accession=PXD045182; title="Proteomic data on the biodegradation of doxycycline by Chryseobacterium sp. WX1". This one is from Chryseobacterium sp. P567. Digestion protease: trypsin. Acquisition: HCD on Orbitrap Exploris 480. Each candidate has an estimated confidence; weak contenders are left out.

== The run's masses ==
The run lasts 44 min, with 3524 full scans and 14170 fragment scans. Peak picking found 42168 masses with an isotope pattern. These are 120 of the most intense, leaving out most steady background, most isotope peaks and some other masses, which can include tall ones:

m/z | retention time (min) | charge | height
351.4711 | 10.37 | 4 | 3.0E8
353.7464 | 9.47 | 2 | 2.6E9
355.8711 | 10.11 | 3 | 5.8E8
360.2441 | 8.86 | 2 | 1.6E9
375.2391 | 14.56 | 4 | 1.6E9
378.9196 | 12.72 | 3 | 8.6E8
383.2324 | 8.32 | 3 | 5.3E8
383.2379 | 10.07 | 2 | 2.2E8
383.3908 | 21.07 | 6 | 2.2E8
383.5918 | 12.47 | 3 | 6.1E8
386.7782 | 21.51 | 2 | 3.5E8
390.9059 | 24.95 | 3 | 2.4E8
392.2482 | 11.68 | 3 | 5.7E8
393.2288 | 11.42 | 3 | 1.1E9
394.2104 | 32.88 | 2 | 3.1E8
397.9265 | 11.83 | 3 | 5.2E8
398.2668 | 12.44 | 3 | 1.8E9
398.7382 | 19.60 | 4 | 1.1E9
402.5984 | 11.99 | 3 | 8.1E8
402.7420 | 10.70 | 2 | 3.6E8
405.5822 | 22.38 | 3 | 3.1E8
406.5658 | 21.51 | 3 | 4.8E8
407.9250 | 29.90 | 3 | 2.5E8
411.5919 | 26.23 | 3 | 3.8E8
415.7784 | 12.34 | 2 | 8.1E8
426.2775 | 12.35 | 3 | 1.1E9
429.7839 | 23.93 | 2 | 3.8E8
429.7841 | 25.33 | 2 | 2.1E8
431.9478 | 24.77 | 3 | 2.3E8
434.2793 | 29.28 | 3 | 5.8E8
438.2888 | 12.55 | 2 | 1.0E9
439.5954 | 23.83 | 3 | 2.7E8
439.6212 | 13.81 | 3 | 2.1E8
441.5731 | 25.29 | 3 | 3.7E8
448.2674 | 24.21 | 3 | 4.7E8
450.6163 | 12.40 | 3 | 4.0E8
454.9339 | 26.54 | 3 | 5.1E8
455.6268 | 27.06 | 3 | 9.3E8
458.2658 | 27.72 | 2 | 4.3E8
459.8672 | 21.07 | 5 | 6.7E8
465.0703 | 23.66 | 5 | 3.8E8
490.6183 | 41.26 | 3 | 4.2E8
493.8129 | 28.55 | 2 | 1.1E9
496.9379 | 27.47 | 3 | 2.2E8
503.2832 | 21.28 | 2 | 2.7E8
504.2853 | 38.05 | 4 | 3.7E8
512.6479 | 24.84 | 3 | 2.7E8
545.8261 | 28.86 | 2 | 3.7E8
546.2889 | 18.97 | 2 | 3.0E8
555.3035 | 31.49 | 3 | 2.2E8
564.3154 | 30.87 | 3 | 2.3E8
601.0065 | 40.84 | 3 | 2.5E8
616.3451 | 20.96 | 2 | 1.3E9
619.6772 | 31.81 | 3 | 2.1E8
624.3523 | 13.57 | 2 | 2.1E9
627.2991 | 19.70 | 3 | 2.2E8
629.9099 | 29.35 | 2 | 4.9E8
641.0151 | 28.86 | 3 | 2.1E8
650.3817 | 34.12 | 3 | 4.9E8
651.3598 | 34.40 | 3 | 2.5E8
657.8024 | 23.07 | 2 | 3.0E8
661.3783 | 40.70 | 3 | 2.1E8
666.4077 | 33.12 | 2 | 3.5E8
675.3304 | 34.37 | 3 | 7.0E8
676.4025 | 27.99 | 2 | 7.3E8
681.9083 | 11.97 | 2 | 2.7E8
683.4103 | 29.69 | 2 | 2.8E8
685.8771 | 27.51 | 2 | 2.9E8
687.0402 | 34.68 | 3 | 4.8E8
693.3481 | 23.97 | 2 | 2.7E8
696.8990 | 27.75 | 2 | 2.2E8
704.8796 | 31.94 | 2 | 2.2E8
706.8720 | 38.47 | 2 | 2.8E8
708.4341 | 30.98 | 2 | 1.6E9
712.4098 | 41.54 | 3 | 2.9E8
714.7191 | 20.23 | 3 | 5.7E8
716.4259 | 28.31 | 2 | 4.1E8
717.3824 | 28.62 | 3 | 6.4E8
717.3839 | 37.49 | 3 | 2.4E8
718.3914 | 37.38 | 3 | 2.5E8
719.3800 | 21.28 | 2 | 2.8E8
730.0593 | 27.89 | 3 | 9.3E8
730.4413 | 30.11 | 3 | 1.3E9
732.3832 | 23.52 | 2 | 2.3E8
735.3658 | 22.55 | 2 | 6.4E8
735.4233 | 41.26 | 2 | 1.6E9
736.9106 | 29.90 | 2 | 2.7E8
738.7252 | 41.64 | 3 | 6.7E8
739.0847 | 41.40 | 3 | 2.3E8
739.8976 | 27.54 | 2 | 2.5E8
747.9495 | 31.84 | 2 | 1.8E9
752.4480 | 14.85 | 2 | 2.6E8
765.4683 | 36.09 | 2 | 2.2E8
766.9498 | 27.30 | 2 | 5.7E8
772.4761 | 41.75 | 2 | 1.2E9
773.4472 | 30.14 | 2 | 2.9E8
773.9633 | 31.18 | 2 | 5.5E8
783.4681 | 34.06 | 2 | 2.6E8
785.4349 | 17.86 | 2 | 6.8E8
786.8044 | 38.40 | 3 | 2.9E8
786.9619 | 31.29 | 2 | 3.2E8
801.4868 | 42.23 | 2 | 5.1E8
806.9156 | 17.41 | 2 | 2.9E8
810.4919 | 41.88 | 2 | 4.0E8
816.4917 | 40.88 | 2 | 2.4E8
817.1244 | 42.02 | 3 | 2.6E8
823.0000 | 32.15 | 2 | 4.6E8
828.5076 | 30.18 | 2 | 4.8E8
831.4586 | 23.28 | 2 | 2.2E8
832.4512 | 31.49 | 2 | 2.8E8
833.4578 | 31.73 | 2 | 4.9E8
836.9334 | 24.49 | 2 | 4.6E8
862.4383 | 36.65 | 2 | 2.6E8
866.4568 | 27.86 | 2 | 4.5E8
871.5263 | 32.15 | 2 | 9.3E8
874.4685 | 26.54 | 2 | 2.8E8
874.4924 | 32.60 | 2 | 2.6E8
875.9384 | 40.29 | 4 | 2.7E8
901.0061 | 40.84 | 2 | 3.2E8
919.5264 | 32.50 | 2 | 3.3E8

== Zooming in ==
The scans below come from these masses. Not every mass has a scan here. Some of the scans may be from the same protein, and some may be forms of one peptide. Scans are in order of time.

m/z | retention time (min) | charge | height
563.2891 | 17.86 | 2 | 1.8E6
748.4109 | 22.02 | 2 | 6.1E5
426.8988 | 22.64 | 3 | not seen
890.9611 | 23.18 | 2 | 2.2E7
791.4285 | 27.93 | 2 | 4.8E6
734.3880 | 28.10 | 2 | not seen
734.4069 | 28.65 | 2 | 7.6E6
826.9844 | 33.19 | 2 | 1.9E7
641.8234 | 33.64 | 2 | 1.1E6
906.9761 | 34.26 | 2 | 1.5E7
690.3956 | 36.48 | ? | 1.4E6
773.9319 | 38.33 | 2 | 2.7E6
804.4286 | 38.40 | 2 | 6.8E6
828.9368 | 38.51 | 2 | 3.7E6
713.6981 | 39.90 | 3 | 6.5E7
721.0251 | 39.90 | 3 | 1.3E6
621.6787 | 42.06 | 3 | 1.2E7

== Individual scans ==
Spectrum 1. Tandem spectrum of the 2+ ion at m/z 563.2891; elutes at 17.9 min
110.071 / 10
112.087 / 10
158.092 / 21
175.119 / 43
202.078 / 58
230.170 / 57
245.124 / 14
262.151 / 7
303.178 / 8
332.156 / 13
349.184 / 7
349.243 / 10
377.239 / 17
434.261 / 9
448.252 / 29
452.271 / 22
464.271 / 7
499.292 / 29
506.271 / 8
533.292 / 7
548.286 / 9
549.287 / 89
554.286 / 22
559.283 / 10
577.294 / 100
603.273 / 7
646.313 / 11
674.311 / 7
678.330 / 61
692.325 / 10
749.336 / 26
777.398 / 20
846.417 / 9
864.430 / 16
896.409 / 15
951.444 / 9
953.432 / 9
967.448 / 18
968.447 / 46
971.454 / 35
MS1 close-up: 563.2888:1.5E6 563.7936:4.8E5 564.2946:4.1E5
Rank 1: [TMT6plex]-FGN[Deamidated]EVSSR
Assignment confidence: 0.99
From: Ribokinase (EU348_05210, A0A411DJS6, Chryseobacterium indologenes)
Peak assignments: {"imm. R-NH3": 112.09, "y1-NH3": 158.09, "y1": 175.12, "intact tag": 230.17, "y2-NH3": 245.12, "y2": 262.15, "y3-NH3": 332.16, "y3": 349.18, "a1": 349.24, "b1": 377.24, "b2": 434.26, "y4": 448.25, "b3": 549.29, "p-H2O²⁺": 554.29, "y5-H2O": 559.28, "y5": 577.29, "y6-H2O": 674.31, "b4": 678.33, "y6": 692.33, "y7": 749.34, "b5": 777.40, "b6-H2O": 846.42, "b6": 864.43}

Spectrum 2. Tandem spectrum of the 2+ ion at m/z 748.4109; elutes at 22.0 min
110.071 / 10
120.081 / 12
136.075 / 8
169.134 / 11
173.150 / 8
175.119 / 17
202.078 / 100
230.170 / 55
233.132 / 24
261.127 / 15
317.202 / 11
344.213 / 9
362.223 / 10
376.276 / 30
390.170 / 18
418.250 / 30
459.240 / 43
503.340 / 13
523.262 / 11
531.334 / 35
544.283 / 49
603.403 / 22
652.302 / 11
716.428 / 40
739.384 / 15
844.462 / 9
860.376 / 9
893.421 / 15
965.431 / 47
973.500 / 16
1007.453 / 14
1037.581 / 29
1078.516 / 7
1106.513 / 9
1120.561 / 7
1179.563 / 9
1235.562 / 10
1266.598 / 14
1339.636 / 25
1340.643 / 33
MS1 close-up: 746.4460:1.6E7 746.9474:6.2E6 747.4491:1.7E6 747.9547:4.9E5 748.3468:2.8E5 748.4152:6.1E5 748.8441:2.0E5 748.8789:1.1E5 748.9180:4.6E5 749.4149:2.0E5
Rank 1: [TMT6plex]-NN[Deamidated]GVYDQVK[TMT6plex]
Assignment confidence: 0.98
From: Iron-containing alcohol dehydrogenase (EU348_09480, A0A411DM07, Chryseobacterium indologenes)
Peak assignments: {"imm. Y": 136.08, "intact tag": 230.17, "b1": 344.21, "y1": 376.28, "b2": 459.24, "y3": 603.40, "b6": 893.42, "y7": 1037.58}

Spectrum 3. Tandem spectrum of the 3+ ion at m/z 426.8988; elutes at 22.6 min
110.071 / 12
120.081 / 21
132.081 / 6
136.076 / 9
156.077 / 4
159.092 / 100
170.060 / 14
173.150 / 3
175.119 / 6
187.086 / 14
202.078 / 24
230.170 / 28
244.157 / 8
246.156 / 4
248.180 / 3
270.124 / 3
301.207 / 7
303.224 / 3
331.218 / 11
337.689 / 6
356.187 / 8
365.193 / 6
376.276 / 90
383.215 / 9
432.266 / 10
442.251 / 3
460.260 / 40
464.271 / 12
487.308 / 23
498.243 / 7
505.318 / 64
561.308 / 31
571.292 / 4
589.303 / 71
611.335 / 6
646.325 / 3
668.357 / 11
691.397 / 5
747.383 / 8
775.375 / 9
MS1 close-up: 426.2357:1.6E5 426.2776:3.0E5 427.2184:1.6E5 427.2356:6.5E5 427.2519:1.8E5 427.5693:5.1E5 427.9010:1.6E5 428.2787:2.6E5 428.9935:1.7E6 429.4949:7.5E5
Rank 1: [TMT6plex]-AYFGIDHAR
Assignment confidence: 0.90
From: Iron-containing alcohol dehydrogenase (EU348_09480, A0A411DM07, Chryseobacterium indologenes)
Peak assignments: {"imm. H": 110.07, "imm. F": 120.08, "imm. Y": 136.08, "y1": 175.12, "intact tag": 230.17, "y2": 246.16, "b1": 301.21, "y3": 383.22, "b2": 464.27, "y4": 498.24, "b3": 611.34, "b4": 668.36}

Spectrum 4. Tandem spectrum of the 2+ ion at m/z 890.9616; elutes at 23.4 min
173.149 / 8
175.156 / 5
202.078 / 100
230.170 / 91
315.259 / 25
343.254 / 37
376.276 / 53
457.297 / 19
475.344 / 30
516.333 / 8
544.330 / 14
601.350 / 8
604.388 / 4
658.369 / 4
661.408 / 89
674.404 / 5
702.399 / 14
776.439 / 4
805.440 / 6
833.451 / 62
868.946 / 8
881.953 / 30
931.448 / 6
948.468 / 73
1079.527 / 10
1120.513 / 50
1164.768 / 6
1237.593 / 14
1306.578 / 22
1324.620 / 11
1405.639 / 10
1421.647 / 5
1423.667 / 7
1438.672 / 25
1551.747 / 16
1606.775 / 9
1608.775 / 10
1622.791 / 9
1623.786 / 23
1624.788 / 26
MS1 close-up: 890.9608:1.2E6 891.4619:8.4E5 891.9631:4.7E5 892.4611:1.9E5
Rank 1: unassigned

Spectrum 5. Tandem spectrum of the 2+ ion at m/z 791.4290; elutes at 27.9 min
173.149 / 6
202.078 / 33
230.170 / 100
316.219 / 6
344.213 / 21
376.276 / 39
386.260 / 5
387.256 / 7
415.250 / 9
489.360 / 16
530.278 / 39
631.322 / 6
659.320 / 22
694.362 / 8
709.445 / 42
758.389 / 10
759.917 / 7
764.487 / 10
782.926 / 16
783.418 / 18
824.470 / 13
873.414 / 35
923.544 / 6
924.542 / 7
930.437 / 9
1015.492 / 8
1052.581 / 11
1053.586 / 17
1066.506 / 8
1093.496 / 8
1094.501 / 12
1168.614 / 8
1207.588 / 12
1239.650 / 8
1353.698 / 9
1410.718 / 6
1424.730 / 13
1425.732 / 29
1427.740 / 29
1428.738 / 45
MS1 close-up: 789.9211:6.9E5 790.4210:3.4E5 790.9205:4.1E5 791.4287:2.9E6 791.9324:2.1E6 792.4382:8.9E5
Rank 1: [TMT6plex]-NADEVDGYLK[TMT6plex]
Assignment confidence: 0.99
From: DUF4295 domain-containing protein (EU348_05880, A0A411DK50, Chryseobacterium indologenes)
Peak assignments: {"intact tag": 230.17, "a1": 316.22, "b1": 344.21, "y1": 376.28, "a2": 387.26, "b2": 415.25, "y2": 489.36, "b3": 530.28, "a4": 631.32, "b4": 659.32, "y4": 709.45, "b5": 758.39, "y5": 824.47, "b6": 873.41, "y6": 923.54, "y6 13C": 924.54, "b7": 930.44, "y7": 1052.58, "b8": 1093.50}

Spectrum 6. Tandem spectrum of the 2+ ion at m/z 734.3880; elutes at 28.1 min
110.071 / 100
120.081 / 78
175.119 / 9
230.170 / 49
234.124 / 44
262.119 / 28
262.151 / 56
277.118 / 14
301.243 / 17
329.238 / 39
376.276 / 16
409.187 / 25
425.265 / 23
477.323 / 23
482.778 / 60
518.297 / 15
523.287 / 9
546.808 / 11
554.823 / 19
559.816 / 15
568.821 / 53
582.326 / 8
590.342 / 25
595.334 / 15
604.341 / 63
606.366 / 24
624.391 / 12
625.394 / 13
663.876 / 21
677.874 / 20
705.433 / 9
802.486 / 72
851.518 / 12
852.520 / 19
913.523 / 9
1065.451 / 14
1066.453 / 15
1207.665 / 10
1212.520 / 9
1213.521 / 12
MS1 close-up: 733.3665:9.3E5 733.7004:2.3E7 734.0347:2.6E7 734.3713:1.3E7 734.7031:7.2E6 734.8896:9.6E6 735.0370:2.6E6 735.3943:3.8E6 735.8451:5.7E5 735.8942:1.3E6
Rank 1: unassigned

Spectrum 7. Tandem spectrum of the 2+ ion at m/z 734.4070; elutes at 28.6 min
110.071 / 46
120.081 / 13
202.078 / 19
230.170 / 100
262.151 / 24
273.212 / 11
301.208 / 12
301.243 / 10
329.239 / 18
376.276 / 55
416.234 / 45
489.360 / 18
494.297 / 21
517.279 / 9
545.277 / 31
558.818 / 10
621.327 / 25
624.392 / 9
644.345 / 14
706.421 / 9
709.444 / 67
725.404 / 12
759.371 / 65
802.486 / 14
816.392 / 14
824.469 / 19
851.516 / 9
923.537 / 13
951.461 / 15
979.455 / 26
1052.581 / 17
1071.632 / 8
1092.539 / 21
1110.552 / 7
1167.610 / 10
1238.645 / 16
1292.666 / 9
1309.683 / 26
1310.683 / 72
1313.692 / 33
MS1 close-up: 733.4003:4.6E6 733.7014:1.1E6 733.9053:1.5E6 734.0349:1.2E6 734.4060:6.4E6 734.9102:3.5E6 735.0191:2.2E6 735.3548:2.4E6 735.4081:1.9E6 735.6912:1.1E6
Compared with scan 5, the neutral mass is about 114.04 Da lighter. Recurring here: that scan's y1, y2, y4, y5, y6 and y7. Shifted by that mass: scan 5's b2 to 301.21 (b1 here), b3 to 416.23 (b2 here), b4 to 545.28 (b3 here), b5 to 644.35 (b4 here), b6 to 759.37 (b5 here).
Rank 1: [TMT6plex]-ADEVDGYLK[TMT6plex]
Assignment confidence: 0.99
From: DUF4295 domain-containing protein (EU348_05880, A0A411DK50, Chryseobacterium indologenes)
Peak assignments: {"intact tag": 230.17, "a1": 273.21, "b1": 301.21, "y1": 376.28, "b2": 416.23, "y2": 489.36, "a3": 517.28, "b3": 545.28, "b4": 644.35, "y4": 709.44, "p-H2O²⁺": 725.40, "b5": 759.37, "b6": 816.39, "y5": 824.47, "y6": 923.54, "a7": 951.46, "b7": 979.46, "y7": 1052.58, "b8": 1092.54, "y8": 1167.61}

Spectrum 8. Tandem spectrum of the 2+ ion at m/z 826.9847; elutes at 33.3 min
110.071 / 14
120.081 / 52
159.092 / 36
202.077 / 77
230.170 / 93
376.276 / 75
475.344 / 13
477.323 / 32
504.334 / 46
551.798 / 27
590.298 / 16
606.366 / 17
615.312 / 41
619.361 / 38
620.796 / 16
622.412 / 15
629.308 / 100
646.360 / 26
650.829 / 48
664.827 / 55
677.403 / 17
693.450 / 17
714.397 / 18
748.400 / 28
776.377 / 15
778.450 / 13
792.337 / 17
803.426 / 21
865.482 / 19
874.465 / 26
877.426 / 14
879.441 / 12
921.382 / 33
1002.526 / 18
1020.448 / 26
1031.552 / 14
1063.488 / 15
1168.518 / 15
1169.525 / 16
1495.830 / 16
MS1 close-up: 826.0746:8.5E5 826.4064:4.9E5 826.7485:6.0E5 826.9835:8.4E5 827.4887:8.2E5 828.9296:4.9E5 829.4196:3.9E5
Rank 1: [TMT6plex]-STIDNTVAFVK[TMT6plex]
Assignment confidence: 0.90
From: HD domain-containing protein (EU348_05200, A0A411DJS5, Chryseobacterium indologenes)
Peak assignments: {"imm. F": 120.08, "intact tag": 230.17, "y1": 376.28, "y2": 475.34, "y3": 622.41, "b4": 646.36, "y4": 693.45, "b8": 1031.55}

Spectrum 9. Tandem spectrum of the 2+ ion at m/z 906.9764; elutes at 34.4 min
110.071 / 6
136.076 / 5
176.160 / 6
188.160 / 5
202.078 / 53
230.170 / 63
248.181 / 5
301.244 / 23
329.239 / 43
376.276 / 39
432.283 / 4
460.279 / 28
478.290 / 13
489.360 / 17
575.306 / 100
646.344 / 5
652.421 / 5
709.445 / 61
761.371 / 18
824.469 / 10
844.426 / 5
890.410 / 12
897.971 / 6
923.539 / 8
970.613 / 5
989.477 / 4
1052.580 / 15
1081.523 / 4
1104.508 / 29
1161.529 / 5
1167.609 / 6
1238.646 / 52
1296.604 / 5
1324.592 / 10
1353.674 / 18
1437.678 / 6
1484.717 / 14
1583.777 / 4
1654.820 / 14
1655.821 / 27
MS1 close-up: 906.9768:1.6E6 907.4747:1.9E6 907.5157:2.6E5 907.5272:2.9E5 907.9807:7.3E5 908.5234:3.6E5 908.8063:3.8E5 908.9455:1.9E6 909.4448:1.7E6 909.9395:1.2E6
Relative to scan 5, the neutral mass is about 231.09 Da heavier. The peaks in common include that scan's y1, y2, y4, y5, y6 and y7. Moved by the same mass: that scan's b1 to 575.31 (b3 here), b2 to 646.34 (b4 here), b3 to 761.37 (b5 here), b4 to 890.41 (b6 here), b5 to 989.48 (b7 here).
Rank 1: [TMT6plex]-VMN[Deamidated]ADEVDGYLK[TMT6plex]
Assignment confidence: 0.99
From: DUF4295 domain-containing protein (EU348_05880, A0A411DK50, Chryseobacterium indologenes)
Peak assignments: {"imm. Y": 136.08, "intact tag": 230.17, "a1": 301.24, "b1": 329.24, "y1": 376.28, "a2": 432.28, "b2": 460.28, "y2": 489.36, "b3": 575.31, "b4": 646.34, "y3": 652.42, "y4": 709.45, "b5": 761.37, "y5": 824.47, "b6": 890.41, "p-H2O²⁺": 897.97, "y6": 923.54, "b7": 989.48, "y7": 1052.58, "b8": 1104.51, "b9": 1161.53, "y8": 1167.61, "y9": 1238.65, "a10": 1296.60, "b10": 1324.59, "y10": 1353.67, "b11": 1437.68, "y11": 1484.72}

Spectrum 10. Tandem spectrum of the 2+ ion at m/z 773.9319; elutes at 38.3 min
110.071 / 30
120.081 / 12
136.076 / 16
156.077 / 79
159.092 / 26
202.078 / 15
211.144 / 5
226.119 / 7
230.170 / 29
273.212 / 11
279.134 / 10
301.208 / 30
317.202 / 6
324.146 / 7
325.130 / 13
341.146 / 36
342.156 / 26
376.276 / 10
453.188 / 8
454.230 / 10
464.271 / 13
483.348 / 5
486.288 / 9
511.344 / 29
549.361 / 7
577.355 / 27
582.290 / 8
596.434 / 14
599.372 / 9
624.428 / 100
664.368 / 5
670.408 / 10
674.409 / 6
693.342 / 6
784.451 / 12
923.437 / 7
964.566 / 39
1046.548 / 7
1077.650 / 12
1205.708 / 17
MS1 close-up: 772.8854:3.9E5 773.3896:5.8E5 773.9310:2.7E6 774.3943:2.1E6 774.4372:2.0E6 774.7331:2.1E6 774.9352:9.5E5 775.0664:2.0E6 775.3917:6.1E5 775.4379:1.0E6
Rank 1: [TMT6plex]-APLLPQDIQWH
Assignment confidence: 0.99
From: Pyridoxal phosphate homeostasis protein (EU348_21550, A0A411DT85, Chryseobacterium indologenes)
Peak assignments: {"imm. H": 110.07, "y1": 156.08, "imm. W": 159.09, "PL internal": 211.14, "PQ internal": 226.12, "intact tag": 230.17, "a1": 273.21, "b1": 301.21, "y2-H2O": 324.15, "PQD internal": 341.15, "y2": 342.16, "y3-NH3": 453.19, "LPQD internal": 454.23, "a3": 483.35, "b3": 511.34, "PQDIQ internal": 582.29, "a4": 596.43, "b4": 624.43, "PLLPQD internal": 664.37, "y7": 923.44, "b7": 964.57, "b8": 1077.65, "b9": 1205.71}

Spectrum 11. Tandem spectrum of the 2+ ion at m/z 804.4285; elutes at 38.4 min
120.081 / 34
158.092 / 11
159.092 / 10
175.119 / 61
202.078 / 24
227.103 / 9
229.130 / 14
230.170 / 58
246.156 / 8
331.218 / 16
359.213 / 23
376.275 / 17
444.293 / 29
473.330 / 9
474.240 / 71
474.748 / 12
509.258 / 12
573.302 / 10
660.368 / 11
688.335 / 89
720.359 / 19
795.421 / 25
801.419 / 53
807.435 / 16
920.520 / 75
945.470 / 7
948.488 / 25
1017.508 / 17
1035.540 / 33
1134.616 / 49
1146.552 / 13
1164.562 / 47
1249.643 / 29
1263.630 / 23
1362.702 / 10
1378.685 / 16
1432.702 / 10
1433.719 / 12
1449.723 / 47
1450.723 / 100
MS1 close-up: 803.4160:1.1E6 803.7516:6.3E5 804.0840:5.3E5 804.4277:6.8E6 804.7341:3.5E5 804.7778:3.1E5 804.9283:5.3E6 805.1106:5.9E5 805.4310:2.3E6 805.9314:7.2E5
Rank 1: [TMT6plex]-EDVDLFSEVVAR
Assignment confidence: 0.99
From: Phenylacetate-coenzyme A ligase (EU348_20010, A0A411DSI5, Chryseobacterium indologenes)
Peak assignments: {"imm. F": 120.08, "y1-NH3": 158.09, "y1": 175.12, "y2-NH3": 229.13, "intact tag": 230.17, "y2": 246.16, "a1": 331.22, "b1": 359.21, "y4": 444.29, "b2": 474.24, "y6": 660.37, "b4": 688.34, "p-H2O²⁺": 795.42, "b5": 801.42, "y7": 807.44, "y8": 920.52, "b6": 948.49, "b7-H2O": 1017.51, "y10": 1134.62, "b8-H2O": 1146.55, "b8": 1164.56, "y11": 1249.64, "b9": 1263.63, "b10": 1362.70}

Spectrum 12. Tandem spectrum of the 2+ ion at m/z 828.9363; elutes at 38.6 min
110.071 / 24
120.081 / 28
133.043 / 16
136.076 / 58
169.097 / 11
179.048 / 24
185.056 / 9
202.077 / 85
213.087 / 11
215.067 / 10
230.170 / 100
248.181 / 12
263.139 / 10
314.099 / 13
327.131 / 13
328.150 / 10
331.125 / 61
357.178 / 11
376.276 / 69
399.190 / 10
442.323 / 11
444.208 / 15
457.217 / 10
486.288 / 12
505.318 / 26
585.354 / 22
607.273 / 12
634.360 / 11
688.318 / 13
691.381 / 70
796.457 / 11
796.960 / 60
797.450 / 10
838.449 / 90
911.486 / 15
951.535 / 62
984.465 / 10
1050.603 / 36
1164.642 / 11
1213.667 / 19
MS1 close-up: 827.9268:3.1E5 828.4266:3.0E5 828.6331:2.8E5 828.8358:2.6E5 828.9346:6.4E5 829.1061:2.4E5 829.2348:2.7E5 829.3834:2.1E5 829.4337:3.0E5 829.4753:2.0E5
Rank 1: SNELYVIFGEEK[TMT6plex]
Assignment confidence: 0.99
From: Ribokinase (EU348_05210, A0A411DJS6, Chryseobacterium indologenes)
Peak assignments: {"imm. F": 120.08, "imm. Y": 136.08, "b2-NH3": 185.06, "intact tag": 230.17, "YV internal": 263.14, "b3-NH3": 314.10, "b3": 331.13, "NEL internal": 357.18, "y1": 376.28, "b4": 444.21, "y2": 505.32, "b5": 607.27, "y3": 634.36, "y4": 691.38, "y5": 838.45, "y6": 951.54, "y7": 1050.60, "y8": 1213.67}

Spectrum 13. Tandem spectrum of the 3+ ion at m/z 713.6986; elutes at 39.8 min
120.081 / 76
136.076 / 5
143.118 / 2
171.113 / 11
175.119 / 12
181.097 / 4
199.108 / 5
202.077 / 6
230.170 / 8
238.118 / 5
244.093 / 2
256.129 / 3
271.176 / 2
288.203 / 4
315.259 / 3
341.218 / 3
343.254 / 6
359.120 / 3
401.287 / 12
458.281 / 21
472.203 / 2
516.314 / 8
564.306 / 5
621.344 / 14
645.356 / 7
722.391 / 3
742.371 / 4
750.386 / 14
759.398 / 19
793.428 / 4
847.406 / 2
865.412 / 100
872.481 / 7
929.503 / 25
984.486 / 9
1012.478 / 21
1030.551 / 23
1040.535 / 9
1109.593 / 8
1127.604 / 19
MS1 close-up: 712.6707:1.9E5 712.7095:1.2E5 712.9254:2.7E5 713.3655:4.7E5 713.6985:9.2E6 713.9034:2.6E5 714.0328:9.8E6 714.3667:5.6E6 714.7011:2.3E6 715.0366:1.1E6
Rank 1: [TMT6plex]-IDYEDFPTGLNEDIIR
Assignment confidence: 0.99
From: Fe-S cluster assembly protein SufB (sufB, A0A1Z3W6R6, Chryseobacterium indologenes)
Peak assignments: {"imm. F": 120.08, "imm. Y": 136.08, "GL-CO internal": 143.12, "GL internal": 171.11, "y1": 175.12, "PT-H2O internal": 181.10, "PT internal": 199.11, "intact tag": 230.17, "PTG-H2O internal": 238.12, "NE internal": 244.09, "PTG internal": 256.13, "y2-NH3": 271.18, "y2": 288.20, "a1": 315.26, "b1": 343.25, "NED internal": 359.12, "y3": 401.29, "b2": 458.28, "LNED internal": 472.20, "y4": 516.31, "y10²⁺": 564.31, "b3": 621.34, "y5": 645.36, "a4": 722.39, "y6-NH3": 742.37, "b4": 750.39, "y6": 759.40, "b5-H2O": 847.41, "b5": 865.41, "y7": 872.48, "y8": 929.50, "a6": 984.49, "b6": 1012.48, "y9": 1030.55, "y10-H2O": 1109.59, "y10": 1127.60}

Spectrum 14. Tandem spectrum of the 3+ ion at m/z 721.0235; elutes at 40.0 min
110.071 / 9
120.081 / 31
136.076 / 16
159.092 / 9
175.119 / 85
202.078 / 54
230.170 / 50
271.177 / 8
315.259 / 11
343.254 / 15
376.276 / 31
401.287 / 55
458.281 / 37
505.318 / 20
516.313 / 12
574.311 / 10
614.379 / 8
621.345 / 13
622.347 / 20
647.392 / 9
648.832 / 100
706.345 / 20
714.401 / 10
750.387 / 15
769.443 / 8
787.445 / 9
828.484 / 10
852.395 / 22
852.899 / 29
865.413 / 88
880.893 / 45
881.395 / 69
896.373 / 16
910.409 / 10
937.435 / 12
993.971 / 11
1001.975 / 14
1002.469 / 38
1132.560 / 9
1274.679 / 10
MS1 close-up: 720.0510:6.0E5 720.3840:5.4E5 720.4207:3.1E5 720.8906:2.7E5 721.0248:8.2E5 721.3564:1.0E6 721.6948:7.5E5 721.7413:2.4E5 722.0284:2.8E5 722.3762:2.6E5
Relative to scan 13, the neutral mass is about 21.97 Da heavier. The peaks in common include that scan's b1, b2, b3, b4, y1, y3 and y4.
Rank 1: [TMT6plex]-IDYEDFPTGLNEDIIR + a sodium ion in place of a proton (+21.982 Da) (site open)
Assignment confidence: 0.90
From: Fe-S cluster assembly protein SufB (sufB, A0A1Z3W6R6, Chryseobacterium indologenes)
Peak assignments: {"imm. F": 120.08, "imm. Y": 136.08, "y1": 175.12, "intact tag": 230.17, "y2-NH3": 271.18, "a1": 315.26, "b1": 343.25, "y3": 401.29, "b2": 458.28, "y4": 516.31, "b3": 621.35, "y12²⁺": 706.35, "b4": 750.39, "y14²⁺": 852.40, "y14²⁺ 13C": 852.90, "y11": 1274.68}

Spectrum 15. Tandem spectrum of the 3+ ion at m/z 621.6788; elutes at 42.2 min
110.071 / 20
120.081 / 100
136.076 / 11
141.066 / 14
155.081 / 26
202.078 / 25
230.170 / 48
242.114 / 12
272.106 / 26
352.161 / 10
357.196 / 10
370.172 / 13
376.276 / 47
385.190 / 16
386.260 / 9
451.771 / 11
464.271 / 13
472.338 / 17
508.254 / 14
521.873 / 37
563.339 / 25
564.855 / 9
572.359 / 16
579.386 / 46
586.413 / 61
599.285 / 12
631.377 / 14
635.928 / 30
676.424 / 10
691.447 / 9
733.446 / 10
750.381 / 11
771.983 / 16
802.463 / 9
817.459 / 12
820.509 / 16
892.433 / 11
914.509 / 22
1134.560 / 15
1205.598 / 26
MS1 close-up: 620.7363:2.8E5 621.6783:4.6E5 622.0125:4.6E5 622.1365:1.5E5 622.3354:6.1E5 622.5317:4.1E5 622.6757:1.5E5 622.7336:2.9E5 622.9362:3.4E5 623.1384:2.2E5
Rank 1: [TMT6plex]-YAVLGSEPWTEIIR
Assignment confidence: 0.60
Alternative assignments: [TMT6plex]-YAVLGSEPWTELIR [0.30]
From: Phenylacetate-coenzyme A ligase (EU348_20010, A0A411DSI5, Chryseobacterium indologenes)
Peak assignments, taking the likeliest candidate: {"imm. Y": 136.08, "intact tag": 230.17, "b2": 464.27, "b3": 563.34, "y5": 631.38, "b4": 676.42, "b5": 733.45, "b6-H2O": 802.46, "y6": 817.46, "y7": 914.51}

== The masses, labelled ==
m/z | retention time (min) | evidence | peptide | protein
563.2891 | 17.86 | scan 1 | [TMT6plex]-FGN[Deamidated]EVSSR | Ribokinase (A0A411DJS6)
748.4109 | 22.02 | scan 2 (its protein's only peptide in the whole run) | [TMT6plex]-NN[Deamidated]GVYDQVK[TMT6plex] | Iron-containing alcohol dehydrogenase (A0A411DM07) (rests on one peptide)
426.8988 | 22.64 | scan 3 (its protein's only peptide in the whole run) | [TMT6plex]-AYFGIDHAR | Iron-containing alcohol dehydrogenase (A0A411DM07) (rests on one peptide)
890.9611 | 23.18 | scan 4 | not assigned | -
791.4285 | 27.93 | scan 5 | [TMT6plex]-NADEVDGYLK[TMT6plex] | DUF4295 domain-containing protein (A0A411DK50)
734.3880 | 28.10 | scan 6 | not assigned | -
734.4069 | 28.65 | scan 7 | [TMT6plex]-ADEVDGYLK[TMT6plex] | DUF4295 domain-containing protein (A0A411DK50)
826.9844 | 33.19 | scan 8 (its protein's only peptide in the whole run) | [TMT6plex]-STIDNTVAFVK[TMT6plex] | HD domain-containing protein (A0A411DJS5) (rests on one peptide)
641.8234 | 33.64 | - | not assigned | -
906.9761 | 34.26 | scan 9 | [TMT6plex]-VMN[Deamidated]ADEVDGYLK[TMT6plex] | DUF4295 domain-containing protein (A0A411DK50)
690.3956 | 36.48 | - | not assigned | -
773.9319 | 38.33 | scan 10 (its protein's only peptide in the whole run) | [TMT6plex]-APLLPQDIQWH | Pyridoxal phosphate homeostasis protein (A0A411DT85) (rests on one peptide)
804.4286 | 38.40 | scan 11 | [TMT6plex]-EDVDLFSEVVAR | Phenylacetate-coenzyme A ligase (A0A411DSI5)
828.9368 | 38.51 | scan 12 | SNELYVIFGEEK[TMT6plex] | Ribokinase (A0A411DJS6)
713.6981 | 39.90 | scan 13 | [TMT6plex]-IDYEDFPTGLNEDIIR | sufB
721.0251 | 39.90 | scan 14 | [TMT6plex]-IDYEDFPTGLNEDIIR with a sodium ion in place of a proton (+21.982 Da); the site is not settled | sufB
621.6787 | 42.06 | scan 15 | [TMT6plex]-YAVLGSEPWTEIIR (I or L uncertain) | Phenylacetate-coenzyme A ligase (A0A411DSI5)

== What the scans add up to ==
- Scans 1 and 12: 2 peptides of Ribokinase (EU348_05210, A0A411DJS6, Chryseobacterium indologenes). These scans cover residues 190-201 and 270-277 of its 296 residues.
- Scans 2 and 3: 2 peptides of Iron-containing alcohol dehydrogenase (EU348_09480, A0A411DM07, Chryseobacterium indologenes). These scans cover residues 43-51 and 274-282 of its 387 residues.
- Scans 5, 7 and 9: 3 peptides of DUF4295 domain-containing protein (EU348_05880, A0A411DK50, Chryseobacterium indologenes). These scans cover residues 38-49 of its 50 residues.
- Scans 11 and 15: 2 peptides of Phenylacetate-coenzyme A ligase (EU348_20010, A0A411DSI5, Chryseobacterium indologenes). These scans cover residues 103-114 and 204-217 of its 438 residues.